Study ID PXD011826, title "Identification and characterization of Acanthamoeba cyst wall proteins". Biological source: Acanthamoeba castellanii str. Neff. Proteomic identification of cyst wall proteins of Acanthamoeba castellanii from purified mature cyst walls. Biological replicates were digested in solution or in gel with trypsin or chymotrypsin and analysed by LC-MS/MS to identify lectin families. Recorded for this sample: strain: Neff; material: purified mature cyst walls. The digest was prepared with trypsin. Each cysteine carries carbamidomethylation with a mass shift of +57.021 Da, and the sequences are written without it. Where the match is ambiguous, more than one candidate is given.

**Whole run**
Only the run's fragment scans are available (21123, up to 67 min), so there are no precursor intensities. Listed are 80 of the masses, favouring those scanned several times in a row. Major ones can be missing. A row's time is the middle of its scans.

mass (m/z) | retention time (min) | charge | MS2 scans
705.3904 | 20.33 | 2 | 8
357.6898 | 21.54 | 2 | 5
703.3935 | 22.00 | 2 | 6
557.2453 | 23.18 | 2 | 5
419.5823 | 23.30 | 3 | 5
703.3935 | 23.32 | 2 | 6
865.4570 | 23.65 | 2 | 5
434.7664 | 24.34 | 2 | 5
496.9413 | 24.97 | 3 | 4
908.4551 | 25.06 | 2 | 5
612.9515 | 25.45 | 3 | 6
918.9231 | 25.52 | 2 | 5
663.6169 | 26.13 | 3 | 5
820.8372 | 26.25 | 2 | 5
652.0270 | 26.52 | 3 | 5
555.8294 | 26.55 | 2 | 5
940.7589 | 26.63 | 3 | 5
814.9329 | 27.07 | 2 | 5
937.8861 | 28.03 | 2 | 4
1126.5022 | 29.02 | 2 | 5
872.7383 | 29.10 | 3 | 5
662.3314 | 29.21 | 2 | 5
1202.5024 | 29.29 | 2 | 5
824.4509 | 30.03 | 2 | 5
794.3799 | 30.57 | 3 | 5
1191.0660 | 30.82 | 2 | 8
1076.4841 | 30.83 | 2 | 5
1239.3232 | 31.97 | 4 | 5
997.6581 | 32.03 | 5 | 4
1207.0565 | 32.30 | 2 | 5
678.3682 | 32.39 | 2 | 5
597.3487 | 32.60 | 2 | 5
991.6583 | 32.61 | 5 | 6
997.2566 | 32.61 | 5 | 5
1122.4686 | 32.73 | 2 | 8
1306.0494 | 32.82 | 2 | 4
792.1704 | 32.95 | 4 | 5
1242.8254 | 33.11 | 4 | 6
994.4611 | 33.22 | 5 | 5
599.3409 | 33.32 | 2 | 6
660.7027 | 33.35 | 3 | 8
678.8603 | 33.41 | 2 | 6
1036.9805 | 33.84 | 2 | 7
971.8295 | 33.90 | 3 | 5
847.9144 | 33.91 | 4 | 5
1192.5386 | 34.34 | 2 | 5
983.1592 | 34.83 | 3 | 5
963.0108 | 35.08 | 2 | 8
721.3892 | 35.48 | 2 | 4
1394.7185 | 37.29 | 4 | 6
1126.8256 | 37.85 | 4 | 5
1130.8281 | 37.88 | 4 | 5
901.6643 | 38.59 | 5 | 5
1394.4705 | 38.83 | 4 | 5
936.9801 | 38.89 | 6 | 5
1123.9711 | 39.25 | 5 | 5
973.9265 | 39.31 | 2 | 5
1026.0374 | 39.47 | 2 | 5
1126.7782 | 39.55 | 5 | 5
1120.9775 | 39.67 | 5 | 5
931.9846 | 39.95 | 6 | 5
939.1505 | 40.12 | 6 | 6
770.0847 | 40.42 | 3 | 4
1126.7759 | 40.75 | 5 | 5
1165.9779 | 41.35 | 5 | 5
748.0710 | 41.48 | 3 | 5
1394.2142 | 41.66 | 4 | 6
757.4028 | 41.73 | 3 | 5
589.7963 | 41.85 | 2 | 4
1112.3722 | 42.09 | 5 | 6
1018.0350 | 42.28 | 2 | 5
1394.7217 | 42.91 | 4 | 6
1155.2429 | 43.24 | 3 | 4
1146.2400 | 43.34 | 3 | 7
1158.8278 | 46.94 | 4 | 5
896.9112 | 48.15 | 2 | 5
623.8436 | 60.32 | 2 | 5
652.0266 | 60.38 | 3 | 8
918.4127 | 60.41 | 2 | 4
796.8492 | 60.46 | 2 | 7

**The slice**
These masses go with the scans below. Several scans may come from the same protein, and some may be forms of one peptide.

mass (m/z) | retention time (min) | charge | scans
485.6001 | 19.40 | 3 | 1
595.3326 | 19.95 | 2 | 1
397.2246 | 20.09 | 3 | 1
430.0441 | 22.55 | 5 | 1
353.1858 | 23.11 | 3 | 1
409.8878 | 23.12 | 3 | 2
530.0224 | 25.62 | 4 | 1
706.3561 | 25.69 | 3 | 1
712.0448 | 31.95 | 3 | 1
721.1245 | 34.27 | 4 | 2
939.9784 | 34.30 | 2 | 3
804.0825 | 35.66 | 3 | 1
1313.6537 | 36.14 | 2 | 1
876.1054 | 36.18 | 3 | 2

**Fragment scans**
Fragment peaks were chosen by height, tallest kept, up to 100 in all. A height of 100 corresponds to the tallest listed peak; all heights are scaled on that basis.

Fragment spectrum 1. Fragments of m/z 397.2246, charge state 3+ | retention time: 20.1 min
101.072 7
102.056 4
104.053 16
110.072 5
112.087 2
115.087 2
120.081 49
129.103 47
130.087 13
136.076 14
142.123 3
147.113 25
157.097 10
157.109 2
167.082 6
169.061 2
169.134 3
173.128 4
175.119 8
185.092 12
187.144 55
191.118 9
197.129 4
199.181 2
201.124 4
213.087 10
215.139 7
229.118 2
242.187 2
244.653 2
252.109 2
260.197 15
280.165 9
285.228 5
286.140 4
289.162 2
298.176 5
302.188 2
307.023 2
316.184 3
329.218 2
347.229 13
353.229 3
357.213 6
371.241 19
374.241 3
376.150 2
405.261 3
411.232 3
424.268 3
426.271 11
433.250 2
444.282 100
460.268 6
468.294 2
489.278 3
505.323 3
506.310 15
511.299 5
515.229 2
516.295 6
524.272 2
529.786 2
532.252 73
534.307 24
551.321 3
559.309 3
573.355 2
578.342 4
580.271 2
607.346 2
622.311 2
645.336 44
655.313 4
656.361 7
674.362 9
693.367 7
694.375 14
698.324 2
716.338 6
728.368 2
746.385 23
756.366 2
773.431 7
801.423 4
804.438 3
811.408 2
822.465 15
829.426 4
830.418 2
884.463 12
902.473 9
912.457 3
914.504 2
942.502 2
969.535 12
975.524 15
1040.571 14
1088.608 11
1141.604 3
Top hit: TIRYPDPSIK 0.99
From: 40S ribosomal protein S4 (ACA1_097000, L8GJ32)
Fragment ions: 112.09 imm R-NH3 | 129.10 y1-H2O | 130.09 y1-NH3 | 136.08 imm Y | 147.11 y1 | 157.10 int PS-CO | 167.08 int PS-H2O | 173.13 int SI-CO | 185.09 int PS | 187.14 a2 | 197.13 b2-H2O | 201.12 int SI | 213.09 int PD | 215.14 b2 | 242.19 y2-H2O | 260.20 y2 | 280.17 int PSI-H2O | 298.18 int PSI | 316.18 b5(2+) | 329.22 y3-H2O | 347.23 y3 | 353.23 b3-H2O | 371.24 b3 | 376.15 int YPD | 426.27 y4-H2O | 444.28 y4 | 506.31 a4 | 516.30 b4-H2O | 532.25 int RYPD | 534.31 b4 | 559.31 y5 | 656.36 y6 | 728.37 b6-H2O | 746.39 b6 | 912.46 b8-H2O | 975.52 y8 | 1088.61 y9

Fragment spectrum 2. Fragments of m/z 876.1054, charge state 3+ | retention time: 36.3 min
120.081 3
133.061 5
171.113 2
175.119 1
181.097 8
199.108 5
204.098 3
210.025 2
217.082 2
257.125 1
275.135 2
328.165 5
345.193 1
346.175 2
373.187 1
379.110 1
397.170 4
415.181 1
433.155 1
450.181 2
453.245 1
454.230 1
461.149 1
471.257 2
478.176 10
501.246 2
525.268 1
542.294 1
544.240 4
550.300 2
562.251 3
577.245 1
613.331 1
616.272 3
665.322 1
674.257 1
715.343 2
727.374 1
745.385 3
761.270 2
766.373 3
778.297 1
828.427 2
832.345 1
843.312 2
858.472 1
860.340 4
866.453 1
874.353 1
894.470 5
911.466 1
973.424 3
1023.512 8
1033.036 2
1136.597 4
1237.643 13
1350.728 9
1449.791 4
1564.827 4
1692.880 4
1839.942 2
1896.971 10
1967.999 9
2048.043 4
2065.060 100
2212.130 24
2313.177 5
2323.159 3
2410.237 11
Top hit: TDPTFPAGFQDVITIEKTDEVFR 0.99
From: 40S ribosomal protein S4 (ACA1_097000, L8GJ32)
Fragment ions: 120.08 imm F | 171.11 int PT-CO | 175.12 y1 | 181.10 int PT-H2O | 199.11 int PT | 217.08 b2 | 328.17 int PTF-H2O | 346.18 int PTF | 373.19 int FPAG | 397.17 b4-H2O | 415.18 b4 | 501.25 int PAGFQ | 544.24 b5-H2O | 550.30 y4 | 562.25 b5 | 616.27 int PAGFQD | 665.32 y5 | 766.37 y6 | 894.47 y7 | 911.47 y15-H2O(2+) | 1023.51 y8 | 1033.04 y18(2+) | 1136.60 y9 | 1237.64 y10 | 1350.73 y11 | 1449.79 y12 | 1564.83 y13 | 1692.88 y14 | 1839.94 y15 | 1896.97 y16 | 1968.00 y17 | 2048.04 y18-NH3 | 2065.06 y18 | 2212.13 y19 | 2313.18 y20 | 2410.24 y21

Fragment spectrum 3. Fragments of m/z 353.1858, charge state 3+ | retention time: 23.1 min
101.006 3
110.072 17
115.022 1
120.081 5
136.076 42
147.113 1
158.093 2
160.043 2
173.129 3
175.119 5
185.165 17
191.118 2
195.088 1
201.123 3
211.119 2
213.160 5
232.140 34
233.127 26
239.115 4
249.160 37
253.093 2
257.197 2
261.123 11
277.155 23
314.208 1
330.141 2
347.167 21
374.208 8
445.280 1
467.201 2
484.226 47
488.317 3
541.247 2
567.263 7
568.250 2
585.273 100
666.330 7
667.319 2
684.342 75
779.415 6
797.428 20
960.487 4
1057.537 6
Top hit: PYLVTHDGR 0.99
From: 40S ribosomal protein S4 (ACA1_097000, L8GJ32)
Fragment ions: 110.07 imm H | 136.08 imm Y | 158.09 y1-NH3 | 173.13 int VT-CO | 175.12 y1 | 185.17 int LV-CO | 201.12 int VT | 211.12 int TH-CO | 213.16 int LV | 232.14 y2 | 233.13 a2 | 239.12 int TH | 249.16 int YL-CO | 253.09 int HD | 261.12 b2 | 277.16 int YL | 314.21 int LVT | 330.14 y3-NH3 | 347.17 y3 | 374.21 b3 | 467.20 y4-NH3 | 484.23 y4 | 567.26 y5-H2O | 568.25 y5-NH3 | 585.27 y5 | 666.33 y6-H2O | 667.32 y6-NH3 | 684.34 y6 | 779.42 y7-H2O | 797.43 y7 | 960.49 y8 | 1057.54 parent

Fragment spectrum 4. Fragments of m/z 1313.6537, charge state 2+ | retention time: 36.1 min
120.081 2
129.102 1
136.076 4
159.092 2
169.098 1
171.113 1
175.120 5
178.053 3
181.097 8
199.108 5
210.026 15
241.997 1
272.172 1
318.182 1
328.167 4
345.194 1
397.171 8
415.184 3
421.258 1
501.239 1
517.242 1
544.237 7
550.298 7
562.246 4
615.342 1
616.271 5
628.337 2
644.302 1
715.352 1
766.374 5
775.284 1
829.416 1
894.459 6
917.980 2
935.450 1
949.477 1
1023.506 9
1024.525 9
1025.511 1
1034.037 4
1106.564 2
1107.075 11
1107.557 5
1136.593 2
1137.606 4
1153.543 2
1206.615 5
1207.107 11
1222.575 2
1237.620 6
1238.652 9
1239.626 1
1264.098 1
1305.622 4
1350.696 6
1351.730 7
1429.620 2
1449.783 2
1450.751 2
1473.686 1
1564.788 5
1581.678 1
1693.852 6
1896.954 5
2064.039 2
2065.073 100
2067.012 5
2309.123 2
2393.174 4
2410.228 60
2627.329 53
Same neutral mass as scan 2, at another charge and at about the same time. Recurring here: that scan's y7, y8, y9, y10, y12, y16, y18 and y21.
Top hit: TDPTFPAGFQDVITIEKTDEVFR 0.99
From: 40S ribosomal protein S4 (ACA1_097000, L8GJ32)
Fragment ions: 120.08 imm F | 169.10 int PA | 171.11 int PT-CO | 175.12 y1 | 181.10 int PT-H2O | 199.11 int PT | 397.17 b4-H2O | 415.18 b4 | 421.26 y3 | 544.24 b5-H2O | 550.30 y4 | 562.25 b5 | 616.27 int PAGFQD | 766.37 y6 | 894.46 y7 | 1023.51 y8 | 1024.53 y18-NH3(2+) | 1106.56 y19(2+) | 1136.59 y9 | 1237.62 y10 | 1449.78 y12 | 1473.69 b14-NH3 | 1896.95 y16 | 2065.07 y18 | 2393.17 y21-NH3 | 2410.23 y21

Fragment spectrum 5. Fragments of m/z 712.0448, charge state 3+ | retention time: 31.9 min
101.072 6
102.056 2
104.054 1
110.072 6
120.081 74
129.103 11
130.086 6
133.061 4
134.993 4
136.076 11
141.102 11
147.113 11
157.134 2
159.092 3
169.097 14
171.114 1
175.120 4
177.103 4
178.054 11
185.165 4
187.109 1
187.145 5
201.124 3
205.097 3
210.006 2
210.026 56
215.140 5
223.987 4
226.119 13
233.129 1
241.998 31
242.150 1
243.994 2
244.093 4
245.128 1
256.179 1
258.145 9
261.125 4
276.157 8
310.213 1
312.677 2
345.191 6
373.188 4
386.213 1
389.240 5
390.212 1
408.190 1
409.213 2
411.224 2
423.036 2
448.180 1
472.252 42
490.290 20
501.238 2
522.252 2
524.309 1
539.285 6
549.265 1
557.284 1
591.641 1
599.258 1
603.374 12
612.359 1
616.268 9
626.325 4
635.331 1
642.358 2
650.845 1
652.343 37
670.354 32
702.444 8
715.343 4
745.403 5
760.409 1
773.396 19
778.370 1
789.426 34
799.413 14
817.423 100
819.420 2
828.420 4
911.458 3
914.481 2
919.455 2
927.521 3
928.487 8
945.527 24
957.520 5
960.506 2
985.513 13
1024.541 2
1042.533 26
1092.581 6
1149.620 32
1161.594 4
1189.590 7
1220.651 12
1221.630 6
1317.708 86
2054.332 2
Top hit: VRTDPTFPAGFQDVITIEK 0.99
From: 40S ribosomal protein S4 (ACA1_097000, L8GJ32)
Fragment ions: 101.07 imm Q | 102.06 imm E | 120.08 imm F | 129.10 y1-H2O | 130.09 y1-NH3 | 141.10 int PA-CO | 147.11 y1 | 169.10 int PA | 177.10 int GF-CO | 187.15 int IT-CO | 205.10 int GF | 215.14 int IT | 226.12 int PAG | 244.09 int QD | 245.13 int FP | 256.18 b2 | 258.15 y2-H2O | 276.16 y2 | 373.19 int FPAG | 389.24 y3 | 409.21 b7(2+) | 472.25 b4 | 490.29 y4 | 603.37 y5 | 642.36 a6 | 650.85 y12-NH3(2+) | 652.34 b6-H2O | 670.35 b6 | 702.44 y6 | 789.43 a7 | 799.41 b7-H2O | 817.42 b7 | 914.48 b8 | 927.52 y8-H2O | 945.53 y8 | 957.52 a9 | 985.51 b9 | 1042.53 b10 | 1149.62 y10 | 1189.59 b11 | 1220.65 y11 | 1317.71 y12

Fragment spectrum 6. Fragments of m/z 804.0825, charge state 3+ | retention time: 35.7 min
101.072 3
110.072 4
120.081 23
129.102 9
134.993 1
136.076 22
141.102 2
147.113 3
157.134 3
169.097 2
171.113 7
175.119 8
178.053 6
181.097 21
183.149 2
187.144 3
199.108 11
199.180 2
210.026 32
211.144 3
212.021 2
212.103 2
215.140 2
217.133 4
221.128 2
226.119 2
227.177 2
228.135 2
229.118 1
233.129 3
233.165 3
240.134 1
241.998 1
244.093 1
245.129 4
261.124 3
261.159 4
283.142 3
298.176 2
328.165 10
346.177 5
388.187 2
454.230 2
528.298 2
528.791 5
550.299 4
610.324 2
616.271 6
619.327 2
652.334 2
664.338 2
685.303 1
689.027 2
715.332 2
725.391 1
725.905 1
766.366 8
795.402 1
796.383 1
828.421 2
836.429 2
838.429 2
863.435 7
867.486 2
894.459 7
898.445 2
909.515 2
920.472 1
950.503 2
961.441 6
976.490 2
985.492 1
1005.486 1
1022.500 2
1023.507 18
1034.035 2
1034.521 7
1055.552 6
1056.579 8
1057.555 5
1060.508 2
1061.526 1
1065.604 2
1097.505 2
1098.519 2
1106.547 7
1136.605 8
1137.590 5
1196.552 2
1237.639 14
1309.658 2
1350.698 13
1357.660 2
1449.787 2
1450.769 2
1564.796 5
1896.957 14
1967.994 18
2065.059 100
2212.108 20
Against scan 4, the neutral mass is about 216.07 Da lighter. Shared peaks include that scan's y7, y8, y9, y10, y12, y16, y18 and y19(2+). Moved by the same mass: scan 4's b5 to 346.18 (b3 here).
Top hit: PTFPAGFQDVITIEKTDEVFR 0.99
From: 40S ribosomal protein S4 (ACA1_097000, L8GJ32)
Fragment ions: 101.07 imm Q | 120.08 imm F | 141.10 int PA-CO | 169.10 int PA | 171.11 a2 | 175.12 y1 | 181.10 b2-H2O | 187.14 int IT-CO | 199.11 b2 | 215.14 int IT | 217.13 int FP-CO | 226.12 int PAG | 229.12 int EV | 244.09 int QD | 245.13 int FP | 328.17 b3-H2O | 346.18 b3 | 550.30 y4 | 610.32 y10-H2O(2+) | 616.27 int PAGFQD | 619.33 y10(2+) | 689.03 y18(3+) | 725.39 y12(2+) | 766.37 y6 | 838.43 y14-NH3(2+) | 894.46 y7 | 920.47 y15(2+) | 961.44 b9 | 1005.49 y8-H2O | 1023.51 y8 | 1060.51 b10 | 1106.55 y19(2+) | 1136.61 y9 | 1237.64 y10 | 1449.79 y12 | 1564.80 y13 | 1896.96 y16 | 1967.99 y17 | 2065.06 y18 | 2212.11 y19

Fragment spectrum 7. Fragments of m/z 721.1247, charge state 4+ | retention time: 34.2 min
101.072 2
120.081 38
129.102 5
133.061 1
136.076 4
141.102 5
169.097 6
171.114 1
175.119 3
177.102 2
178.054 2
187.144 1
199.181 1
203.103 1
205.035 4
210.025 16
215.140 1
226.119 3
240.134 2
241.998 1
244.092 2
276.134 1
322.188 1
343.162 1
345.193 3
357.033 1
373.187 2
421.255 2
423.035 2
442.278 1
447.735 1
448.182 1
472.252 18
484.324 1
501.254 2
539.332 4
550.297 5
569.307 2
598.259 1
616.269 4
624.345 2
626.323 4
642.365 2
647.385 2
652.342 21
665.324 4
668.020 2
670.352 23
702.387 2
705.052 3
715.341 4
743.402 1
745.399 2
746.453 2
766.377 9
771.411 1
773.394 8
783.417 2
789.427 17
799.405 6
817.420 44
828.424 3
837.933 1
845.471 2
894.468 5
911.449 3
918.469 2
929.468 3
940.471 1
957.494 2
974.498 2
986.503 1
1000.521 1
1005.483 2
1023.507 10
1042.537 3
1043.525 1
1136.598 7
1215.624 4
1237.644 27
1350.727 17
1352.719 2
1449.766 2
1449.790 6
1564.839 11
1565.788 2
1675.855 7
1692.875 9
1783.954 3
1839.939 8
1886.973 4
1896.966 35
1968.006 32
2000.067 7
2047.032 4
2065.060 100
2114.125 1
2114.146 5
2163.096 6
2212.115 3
Relative to scan 2, the neutral mass is about 255.18 Da heavier. The peaks in common include that scan's y12, y13, y14, y15, y16, y17, y18 and y19. Shifted by that mass: scan 2's b2 to 472.25 (b4 here), b4 to 670.35 (b6 here), b5 to 817.42 (b7 here).
Top hit: VRTDPTFPAGFQDVITIEKTDEVFR 0.99
From: 40S ribosomal protein S4 (ACA1_097000, L8GJ32)
Fragment ions: 101.07 imm Q | 120.08 b2-NH3(2+) | 141.10 int PA-CO | 169.10 int PA | 175.12 y1 | 187.14 int IT-CO | 215.14 int IT | 226.12 int PAG | 244.09 int QD | 276.13 int FQ | 322.19 y2 | 343.16 int QDV | 373.19 int FPAG | 421.26 y3 | 447.74 y7(2+) | 448.18 int GFQD | 472.25 b4 | 550.30 y4 | 569.31 b5 | 616.27 int PAGFQD | 652.34 b6-H2O | 665.32 y5 | 670.35 b6 | 766.38 y6 | 789.43 a7 | 799.41 b7-H2O | 817.42 b7 | 837.93 y14-H2O(2+) | 894.47 y7 | 940.47 y16-NH3(2+) | 1023.51 y8 | 1042.54 b10 | 1136.60 y9 | 1237.64 y10 | 1350.73 y11 | 1449.79 y12 | 1564.84 y13 | 1675.86 y14-NH3 | 1692.88 y14 | 1839.94 y15 | 1896.97 y16 | 1968.01 y17 | 2047.03 y18-H2O | 2065.06 y18 | 2212.12 y19

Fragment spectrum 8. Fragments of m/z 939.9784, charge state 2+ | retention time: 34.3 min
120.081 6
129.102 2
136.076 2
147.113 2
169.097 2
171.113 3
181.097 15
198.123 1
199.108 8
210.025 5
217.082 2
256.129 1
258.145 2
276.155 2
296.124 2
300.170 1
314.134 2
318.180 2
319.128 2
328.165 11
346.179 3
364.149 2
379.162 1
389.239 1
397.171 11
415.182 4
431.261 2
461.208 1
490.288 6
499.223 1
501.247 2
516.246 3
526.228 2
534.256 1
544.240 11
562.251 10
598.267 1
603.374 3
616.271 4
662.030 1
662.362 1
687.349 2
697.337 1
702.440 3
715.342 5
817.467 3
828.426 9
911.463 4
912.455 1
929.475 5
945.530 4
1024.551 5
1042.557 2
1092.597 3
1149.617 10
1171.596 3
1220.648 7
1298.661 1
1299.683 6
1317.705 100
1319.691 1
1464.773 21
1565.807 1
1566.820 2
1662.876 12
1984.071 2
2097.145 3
Against scan 5, the neutral mass is about 255.17 Da lighter. The peaks in common include that scan's y3, y4, y5, y6, y8, y10, y11 and y12. Shifted by that mass: that scan's b4 to 217.08 (b2 here), b6 to 415.18 (b4 here), b7 to 562.25 (b5 here).
Top hit: TDPTFPAGFQDVITIEK 0.99
From: 40S ribosomal protein S4 (ACA1_097000, L8GJ32)
Fragment ions: 120.08 imm F | 129.10 y1-H2O | 147.11 y1 | 169.10 int PA | 171.11 int PT-CO | 181.10 int PT-H2O | 199.11 int PT | 217.08 b2 | 258.15 y2-H2O | 276.16 y2 | 296.12 b3-H2O | 314.13 b3 | 328.17 int PTF-H2O | 346.18 int PTF | 389.24 y3 | 397.17 b4-H2O | 415.18 b4 | 490.29 y4 | 501.25 int PAGFQ | 534.26 a5 | 544.24 b5-H2O | 562.25 b5 | 603.37 y5 | 616.27 int PAGFQD | 702.44 y6 | 817.47 y7 | 945.53 y8 | 1092.60 y9 | 1149.62 y10 | 1220.65 y11 | 1299.68 y12-H2O | 1317.71 y12 | 1464.77 y13 | 1662.88 y15

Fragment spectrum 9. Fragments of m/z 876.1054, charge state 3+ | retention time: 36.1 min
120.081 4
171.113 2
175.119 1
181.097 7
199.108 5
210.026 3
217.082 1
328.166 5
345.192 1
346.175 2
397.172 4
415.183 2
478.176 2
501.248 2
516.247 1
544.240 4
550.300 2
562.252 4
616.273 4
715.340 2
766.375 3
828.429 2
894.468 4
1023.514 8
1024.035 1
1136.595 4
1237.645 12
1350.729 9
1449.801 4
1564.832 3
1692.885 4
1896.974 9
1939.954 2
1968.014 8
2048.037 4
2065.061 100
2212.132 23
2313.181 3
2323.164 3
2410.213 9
The same precursor as scan 2 and at about the same time. Shared peaks include that scan's y13, y14, y16, y17, y18, y19, y20 and y21.
Top hit: TDPTFPAGFQDVITIEKTDEVFR 0.99
From: 40S ribosomal protein S4 (ACA1_097000, L8GJ32)
Fragment ions: 120.08 imm F | 171.11 int PT-CO | 175.12 y1 | 181.10 int PT-H2O | 199.11 int PT | 217.08 b2 | 328.17 int PTF-H2O | 346.18 int PTF | 397.17 b4-H2O | 415.18 b4 | 501.25 int PAGFQ | 544.24 b5-H2O | 550.30 y4 | 562.25 b5 | 616.27 int PAGFQD | 766.38 y6 | 894.47 y7 | 1023.51 y8 | 1024.04 y18-H2O(2+) | 1136.60 y9 | 1237.65 y10 | 1350.73 y11 | 1449.80 y12 | 1564.83 y13 | 1692.89 y14 | 1896.97 y16 | 1968.01 y17 | 2048.04 y18-NH3 | 2065.06 y18 | 2212.13 y19 | 2313.18 y20 | 2410.21 y21

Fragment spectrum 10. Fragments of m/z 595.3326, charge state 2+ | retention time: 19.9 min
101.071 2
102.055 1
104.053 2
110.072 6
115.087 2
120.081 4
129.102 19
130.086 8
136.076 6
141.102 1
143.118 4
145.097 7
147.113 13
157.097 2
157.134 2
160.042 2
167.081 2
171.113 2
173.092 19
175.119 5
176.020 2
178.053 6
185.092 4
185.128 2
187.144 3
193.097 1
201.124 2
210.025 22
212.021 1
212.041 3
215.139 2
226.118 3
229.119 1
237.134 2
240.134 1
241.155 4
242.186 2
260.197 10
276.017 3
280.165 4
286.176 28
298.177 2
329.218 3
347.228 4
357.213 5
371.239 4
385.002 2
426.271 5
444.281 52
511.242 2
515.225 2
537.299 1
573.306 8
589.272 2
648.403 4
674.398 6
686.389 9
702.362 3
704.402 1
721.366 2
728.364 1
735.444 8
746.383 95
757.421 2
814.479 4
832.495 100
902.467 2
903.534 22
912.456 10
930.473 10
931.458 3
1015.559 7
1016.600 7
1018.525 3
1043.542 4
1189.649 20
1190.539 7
Same neutral mass as scan 1, at another charge and at about the same time. Shared peaks include that scan's b2, b3, b6, y1, y2, y3 and y4.
Top hit: TIRYPDPSIK 0.99
From: 40S ribosomal protein S4 (ACA1_097000, L8GJ32)
Fragment ions: 129.10 y1-H2O | 130.09 y1-NH3 | 136.08 imm Y | 147.11 y1 | 187.14 a2 | 215.14 b2 | 242.19 y2-H2O | 260.20 y2 | 280.17 int PSI-H2O | 298.18 int PSI | 329.22 y3-H2O | 347.23 y3 | 371.24 b3 | 426.27 y4-H2O | 444.28 y4 | 746.38 b6 | 902.47 a8 | 912.46 b8-H2O | 930.47 b8 | 1015.56 a9 | 1043.54 b9 | 1189.65 parent

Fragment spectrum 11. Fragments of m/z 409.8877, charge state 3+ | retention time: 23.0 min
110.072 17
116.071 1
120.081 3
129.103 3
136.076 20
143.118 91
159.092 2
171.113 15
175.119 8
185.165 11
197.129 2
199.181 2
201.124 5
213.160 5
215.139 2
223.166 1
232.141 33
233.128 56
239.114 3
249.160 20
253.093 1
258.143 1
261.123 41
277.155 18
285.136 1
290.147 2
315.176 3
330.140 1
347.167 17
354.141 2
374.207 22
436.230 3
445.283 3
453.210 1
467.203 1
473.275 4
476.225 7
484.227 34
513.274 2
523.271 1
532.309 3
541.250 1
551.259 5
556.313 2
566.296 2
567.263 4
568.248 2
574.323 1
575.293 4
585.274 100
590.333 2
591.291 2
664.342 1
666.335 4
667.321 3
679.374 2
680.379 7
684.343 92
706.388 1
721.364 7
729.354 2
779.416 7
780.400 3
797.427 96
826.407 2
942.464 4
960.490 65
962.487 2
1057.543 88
Against scan 3, this peptide measures about 170.11 Da heavier. Shared peaks include that scan's y1, y2, y3, y4, y5, y6, y7 and y8.
Top hit: GIPYLVTHDGR 0.99
From: 40S ribosomal protein S4 (ACA1_097000, L8GJ32)
Fragment ions: 110.07 imm H | 136.08 imm Y | 143.12 a2 | 171.11 b2 | 175.12 y1 | 185.17 int LV-CO | 201.12 int VT | 213.16 int LV | 232.14 y2 | 233.13 int PY-CO | 239.11 int TH | 249.16 int YL-CO | 253.09 int HD | 261.12 int PY | 277.16 int YL | 330.14 y3-NH3 | 347.17 y3 | 354.14 int THD | 374.21 int IPY | 453.21 int VTHD | 467.20 y4-NH3 | 473.28 int PYLV | 484.23 y4 | 567.26 y5-H2O | 568.25 y5-NH3 | 574.32 int PYLVT | 585.27 y5 | 666.34 y6-H2O | 667.32 y6-NH3 | 684.34 y6 | 779.42 y7-H2O | 780.40 y7-NH3 | 797.43 y7 | 960.49 y8 | 1057.54 y9

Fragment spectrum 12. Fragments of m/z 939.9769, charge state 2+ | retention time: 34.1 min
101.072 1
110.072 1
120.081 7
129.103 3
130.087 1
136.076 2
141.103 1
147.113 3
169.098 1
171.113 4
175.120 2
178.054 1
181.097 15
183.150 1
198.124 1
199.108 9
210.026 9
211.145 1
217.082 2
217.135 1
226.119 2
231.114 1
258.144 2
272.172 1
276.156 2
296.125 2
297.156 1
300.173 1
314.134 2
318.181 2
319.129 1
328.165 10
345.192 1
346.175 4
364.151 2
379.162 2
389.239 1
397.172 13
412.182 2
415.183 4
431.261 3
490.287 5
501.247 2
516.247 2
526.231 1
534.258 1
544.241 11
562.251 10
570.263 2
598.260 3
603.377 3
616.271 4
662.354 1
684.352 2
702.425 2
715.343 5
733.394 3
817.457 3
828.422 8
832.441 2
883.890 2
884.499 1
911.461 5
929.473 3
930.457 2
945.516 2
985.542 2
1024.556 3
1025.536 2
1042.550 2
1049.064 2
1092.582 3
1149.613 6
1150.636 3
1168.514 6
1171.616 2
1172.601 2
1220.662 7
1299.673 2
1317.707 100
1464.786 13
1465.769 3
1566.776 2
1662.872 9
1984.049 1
Same precursor as scan 8 and at about the same time. Recurring here: scan 8's y7, y8, y9, y10, y11, y12, y13 and y15.
Top hit: TDPTFPAGFQDVITIEK 0.99
From: 40S ribosomal protein S4 (ACA1_097000, L8GJ32)
Fragment ions: 101.07 imm Q | 120.08 imm F | 129.10 y1-H2O | 130.09 y1-NH3 | 141.10 int PA-CO | 147.11 y1 | 169.10 int PA | 171.11 int PT-CO | 181.10 int PT-H2O | 199.11 int PT | 217.08 b2 | 226.12 int PAG | 258.14 y2-H2O | 276.16 y2 | 296.13 b3-H2O | 314.13 b3 | 328.17 int PTF-H2O | 346.18 int PTF | 389.24 y3 | 397.17 b4-H2O | 415.18 b4 | 490.29 y4 | 501.25 int PAGFQ | 534.26 a5 | 544.24 b5-H2O | 562.25 b5 | 603.38 y5 | 616.27 int PAGFQD | 817.46 y7 | 945.52 y8 | 1092.58 y9 | 1149.61 y10 | 1220.66 y11 | 1317.71 y12 | 1464.79 y13 | 1662.87 y15

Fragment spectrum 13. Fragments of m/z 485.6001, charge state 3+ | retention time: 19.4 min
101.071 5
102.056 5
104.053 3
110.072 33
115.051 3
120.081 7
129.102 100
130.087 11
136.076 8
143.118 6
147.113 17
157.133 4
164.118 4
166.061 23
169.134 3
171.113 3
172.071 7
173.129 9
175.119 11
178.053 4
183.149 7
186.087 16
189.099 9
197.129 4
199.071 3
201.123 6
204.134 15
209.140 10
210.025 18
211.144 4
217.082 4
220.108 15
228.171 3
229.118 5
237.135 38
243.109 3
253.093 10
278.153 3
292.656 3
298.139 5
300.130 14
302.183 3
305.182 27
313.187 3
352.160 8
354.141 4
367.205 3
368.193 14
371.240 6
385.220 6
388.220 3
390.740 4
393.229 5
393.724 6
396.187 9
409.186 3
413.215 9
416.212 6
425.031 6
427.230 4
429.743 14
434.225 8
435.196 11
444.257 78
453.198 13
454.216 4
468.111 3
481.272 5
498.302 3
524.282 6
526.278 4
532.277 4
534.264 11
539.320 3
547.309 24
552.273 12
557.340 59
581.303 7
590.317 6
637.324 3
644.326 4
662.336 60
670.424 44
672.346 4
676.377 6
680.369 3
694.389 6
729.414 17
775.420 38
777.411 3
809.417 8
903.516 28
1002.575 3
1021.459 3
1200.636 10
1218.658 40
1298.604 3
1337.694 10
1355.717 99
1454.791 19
Top hit: VHDTVKIDLETGK 0.99
From: 40S ribosomal protein S4 (ACA1_097000, L8GJ32)
Fragment ions: 102.06 imm E | 110.07 imm H | 129.10 y1-H2O | 130.09 y1-NH3 | 147.11 y1 | 173.13 int TV-CO | 199.07 int DT-H2O | 201.12 int TV | 204.13 y2 | 209.14 a2 | 217.08 int DT | 228.17 int VK | 229.12 int ID | 237.14 b2 | 253.09 int HD | 305.18 y3 | 352.16 b3 | 354.14 int HDT | 416.21 y4-H2O | 434.23 y4 | 435.20 b4-H2O | 524.28 a5 | 534.26 b5-H2O | 547.31 y5 | 552.27 b5 | 644.33 y6-H2O | 662.34 y6 | 680.37 b6 | 775.42 y7 | 903.52 y8 | 1002.58 y9 | 1200.64 y11-H2O | 1218.66 y11 | 1337.69 y12-H2O | 1355.72 y12 | 1454.79 parent
Probable co-eluting peptide: GGGQIIPTAR (2+, m/z 485.28): 115.05 b2 | 172.07 b3 | 175.12 y1 | 300.13 b4 | 413.22 b5 | 444.26 y4 | 557.34 y5 | 670.42 y6

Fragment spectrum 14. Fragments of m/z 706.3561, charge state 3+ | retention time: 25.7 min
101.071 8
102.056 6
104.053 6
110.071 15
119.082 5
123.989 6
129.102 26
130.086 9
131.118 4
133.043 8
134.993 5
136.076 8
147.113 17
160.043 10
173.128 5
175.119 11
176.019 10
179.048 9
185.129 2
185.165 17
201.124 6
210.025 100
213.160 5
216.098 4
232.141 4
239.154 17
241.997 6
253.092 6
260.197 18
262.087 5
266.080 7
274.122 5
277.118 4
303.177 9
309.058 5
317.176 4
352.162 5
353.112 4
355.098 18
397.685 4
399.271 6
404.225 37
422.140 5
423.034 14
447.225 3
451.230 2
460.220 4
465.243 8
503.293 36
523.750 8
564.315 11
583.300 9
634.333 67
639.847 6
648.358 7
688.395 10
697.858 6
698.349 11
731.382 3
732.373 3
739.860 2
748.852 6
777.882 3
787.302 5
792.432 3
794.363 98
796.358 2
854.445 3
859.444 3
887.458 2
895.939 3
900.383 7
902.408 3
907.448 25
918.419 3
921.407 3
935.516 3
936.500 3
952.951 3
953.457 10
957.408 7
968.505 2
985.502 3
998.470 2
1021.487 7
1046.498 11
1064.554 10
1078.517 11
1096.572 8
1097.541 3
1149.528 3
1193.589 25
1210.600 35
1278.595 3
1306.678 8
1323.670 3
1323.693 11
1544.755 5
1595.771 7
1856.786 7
Top hit: IVDHVKFEAGNLCMVTAGR 0.99
From: 40S ribosomal protein S4 (ACA1_097000, L8GJ32)
Fragment ions: 102.06 imm E | 104.05 imm M | 110.07 imm H | 133.04 imm C(cam) | 173.13 int VT-CO | 175.12 y1 | 185.17 a2 | 201.12 int VT | 213.16 b2 | 232.14 y2 | 253.09 int DH | 274.12 int LC | 277.12 int FE | 303.18 y3 | 352.16 int VDH | 397.69 y7(2+) | 404.23 y4 | 451.23 int VDHV | 465.24 b4 | 503.29 y5 | 564.32 b5 | 634.33 y6 | 794.36 y7 | 907.45 y8 | 952.95 y17(2+) | 968.51 b8 | 1021.49 y9 | 1078.52 y10 | 1096.57 b10 | 1193.59 b11-NH3 | 1210.60 b11 | 1278.60 y12 | 1306.68 b12-NH3 | 1323.69 b12

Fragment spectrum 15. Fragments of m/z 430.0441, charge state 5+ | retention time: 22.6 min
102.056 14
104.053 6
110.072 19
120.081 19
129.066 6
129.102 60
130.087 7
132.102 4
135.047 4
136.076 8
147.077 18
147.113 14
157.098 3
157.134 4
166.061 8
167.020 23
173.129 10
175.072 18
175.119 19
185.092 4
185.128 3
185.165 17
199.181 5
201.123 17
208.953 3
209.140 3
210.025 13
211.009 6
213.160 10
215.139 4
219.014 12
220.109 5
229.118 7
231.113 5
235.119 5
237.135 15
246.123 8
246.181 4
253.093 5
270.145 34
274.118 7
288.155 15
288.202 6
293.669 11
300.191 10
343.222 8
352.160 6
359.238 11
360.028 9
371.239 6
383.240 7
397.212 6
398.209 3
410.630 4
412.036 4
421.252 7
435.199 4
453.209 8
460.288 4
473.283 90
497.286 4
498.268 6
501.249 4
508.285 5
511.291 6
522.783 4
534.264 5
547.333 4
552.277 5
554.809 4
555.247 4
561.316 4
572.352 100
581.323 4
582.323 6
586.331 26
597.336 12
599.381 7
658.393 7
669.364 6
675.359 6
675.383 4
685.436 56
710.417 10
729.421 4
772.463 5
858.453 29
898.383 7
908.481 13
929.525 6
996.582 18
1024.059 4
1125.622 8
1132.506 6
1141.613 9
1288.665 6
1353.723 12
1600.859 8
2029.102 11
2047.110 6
Against scan 13, this peptide measures about 691.41 Da heavier. Recurring here: that scan's b2, b3, b5 and y1. Moved by the same mass: scan 13's y3 to 996.58 (y9 here), y4 to 1125.62 (y10 here), y6 to 1353.72 (y12 here), y12 to 2047.11 (y18 here).
Top hit: VHDTVKIDLETGKIVDHVK 0.99
From: 40S ribosomal protein S4 (ACA1_097000, L8GJ32)
Fragment ions: 102.06 imm E | 110.07 imm H | 129.10 y1-H2O | 130.09 y1-NH3 | 147.11 y1 | 209.14 a2 | 237.14 b2 | 246.18 y2 | 352.16 b3 | 383.24 y3 | 435.20 b4-H2O | 453.21 b4 | 498.27 y4 | 511.29 b9(2+) | 534.26 b5-H2O | 552.28 b5 | 554.81 y10-NH3(2+) | 597.34 y5 | 710.42 y6 | 908.48 b8 | 996.58 y9 | 1024.06 y18(2+) | 1125.62 y10 | 1353.72 y12 | 2029.10 y18-H2O | 2047.11 y18

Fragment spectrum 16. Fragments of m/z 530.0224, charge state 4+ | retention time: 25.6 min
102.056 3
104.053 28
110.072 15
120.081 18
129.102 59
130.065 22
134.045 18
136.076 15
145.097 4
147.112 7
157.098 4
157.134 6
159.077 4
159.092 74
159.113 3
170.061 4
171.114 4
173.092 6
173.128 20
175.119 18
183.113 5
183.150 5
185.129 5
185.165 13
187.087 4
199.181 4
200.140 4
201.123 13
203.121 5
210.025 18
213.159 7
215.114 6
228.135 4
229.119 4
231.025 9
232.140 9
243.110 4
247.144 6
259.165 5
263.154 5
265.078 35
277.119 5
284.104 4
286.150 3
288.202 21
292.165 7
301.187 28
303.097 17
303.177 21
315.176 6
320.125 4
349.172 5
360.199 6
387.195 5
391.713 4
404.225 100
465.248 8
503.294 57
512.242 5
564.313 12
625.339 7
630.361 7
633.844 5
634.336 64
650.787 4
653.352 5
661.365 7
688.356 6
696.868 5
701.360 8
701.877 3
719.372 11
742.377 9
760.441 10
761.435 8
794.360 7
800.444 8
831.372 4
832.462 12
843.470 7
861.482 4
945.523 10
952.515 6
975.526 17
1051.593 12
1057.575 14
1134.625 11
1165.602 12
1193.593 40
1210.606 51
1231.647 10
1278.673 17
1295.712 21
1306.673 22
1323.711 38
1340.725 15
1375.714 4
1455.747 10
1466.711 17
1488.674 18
Same neutral mass as scan 14, in a different charge state and at about the same time. The peaks in common include scan 14's b12, y1, y2, y3, y4, y5, y6 and y7.
Top hit: IVDHVKFEAGNLCMVTAGR 0.99
From: 40S ribosomal protein S4 (ACA1_097000, L8GJ32)
Fragment ions: 102.06 imm E | 104.05 imm M | 110.07 imm H | 120.08 imm F | 145.10 int TA-CO | 173.09 int TA | 173.13 int VT-CO | 175.12 y1 | 183.11 int VT-H2O | 185.17 a2 | 200.14 int NL-CO | 201.12 int VT | 213.16 b2 | 215.11 y2-NH3 | 228.14 int NL | 232.14 y2 | 243.11 int AGN | 277.12 int FE | 286.15 y3-NH3 | 303.18 y3 | 387.20 y4-NH3 | 404.23 y4 | 465.25 b4 | 503.29 y5 | 564.31 b5 | 634.34 y6 | 653.35 b12-H2O(2+) | 742.38 b13(2+) | 794.36 y7 | 1193.59 b11-NH3 | 1210.61 b11 | 1295.71 a12 | 1306.67 b12-NH3 | 1323.71 b12 | 1466.71 b13-NH3

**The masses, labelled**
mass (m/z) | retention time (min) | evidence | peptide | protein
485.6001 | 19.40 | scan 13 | VHDTVKIDLETGK | 40S ribosomal protein S4 (L8GJ32)
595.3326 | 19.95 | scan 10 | TIRYPDPSIK | 40S ribosomal protein S4 (L8GJ32)
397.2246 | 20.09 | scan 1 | TIRYPDPSIK | 40S ribosomal protein S4 (L8GJ32)
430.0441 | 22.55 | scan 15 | VHDTVKIDLETGKIVDHVK | 40S ribosomal protein S4 (L8GJ32)
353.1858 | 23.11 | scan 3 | PYLVTHDGR | 40S ribosomal protein S4 (L8GJ32)
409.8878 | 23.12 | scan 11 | GIPYLVTHDGR | 40S ribosomal protein S4 (L8GJ32)
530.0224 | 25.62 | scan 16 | IVDHVKFEAGNLCMVTAGR | 40S ribosomal protein S4 (L8GJ32)
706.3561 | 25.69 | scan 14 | IVDHVKFEAGNLCMVTAGR | 40S ribosomal protein S4 (L8GJ32)
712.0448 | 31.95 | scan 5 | VRTDPTFPAGFQDVITIEK | 40S ribosomal protein S4 (L8GJ32)
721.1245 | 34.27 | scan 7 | VRTDPTFPAGFQDVITIEKTDEVFR | 40S ribosomal protein S4 (L8GJ32)
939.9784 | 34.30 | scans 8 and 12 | TDPTFPAGFQDVITIEK | 40S ribosomal protein S4 (L8GJ32)
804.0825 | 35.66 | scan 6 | PTFPAGFQDVITIEKTDEVFR | 40S ribosomal protein S4 (L8GJ32)
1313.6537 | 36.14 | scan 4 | TDPTFPAGFQDVITIEKTDEVFR | 40S ribosomal protein S4 (L8GJ32)
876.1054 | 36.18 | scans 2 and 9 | TDPTFPAGFQDVITIEKTDEVFR | 40S ribosomal protein S4 (L8GJ32)

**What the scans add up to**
- Scans 1, 2, 3, 4, 5, 6, 7, 8, 9, 10, 11, 12, 13, 14, 15 and 16: 11 peptides of 40S ribosomal protein S4 (ACA1_097000, L8GJ32). These scans cover residues 54-78 and 113-165 of its 242 residues.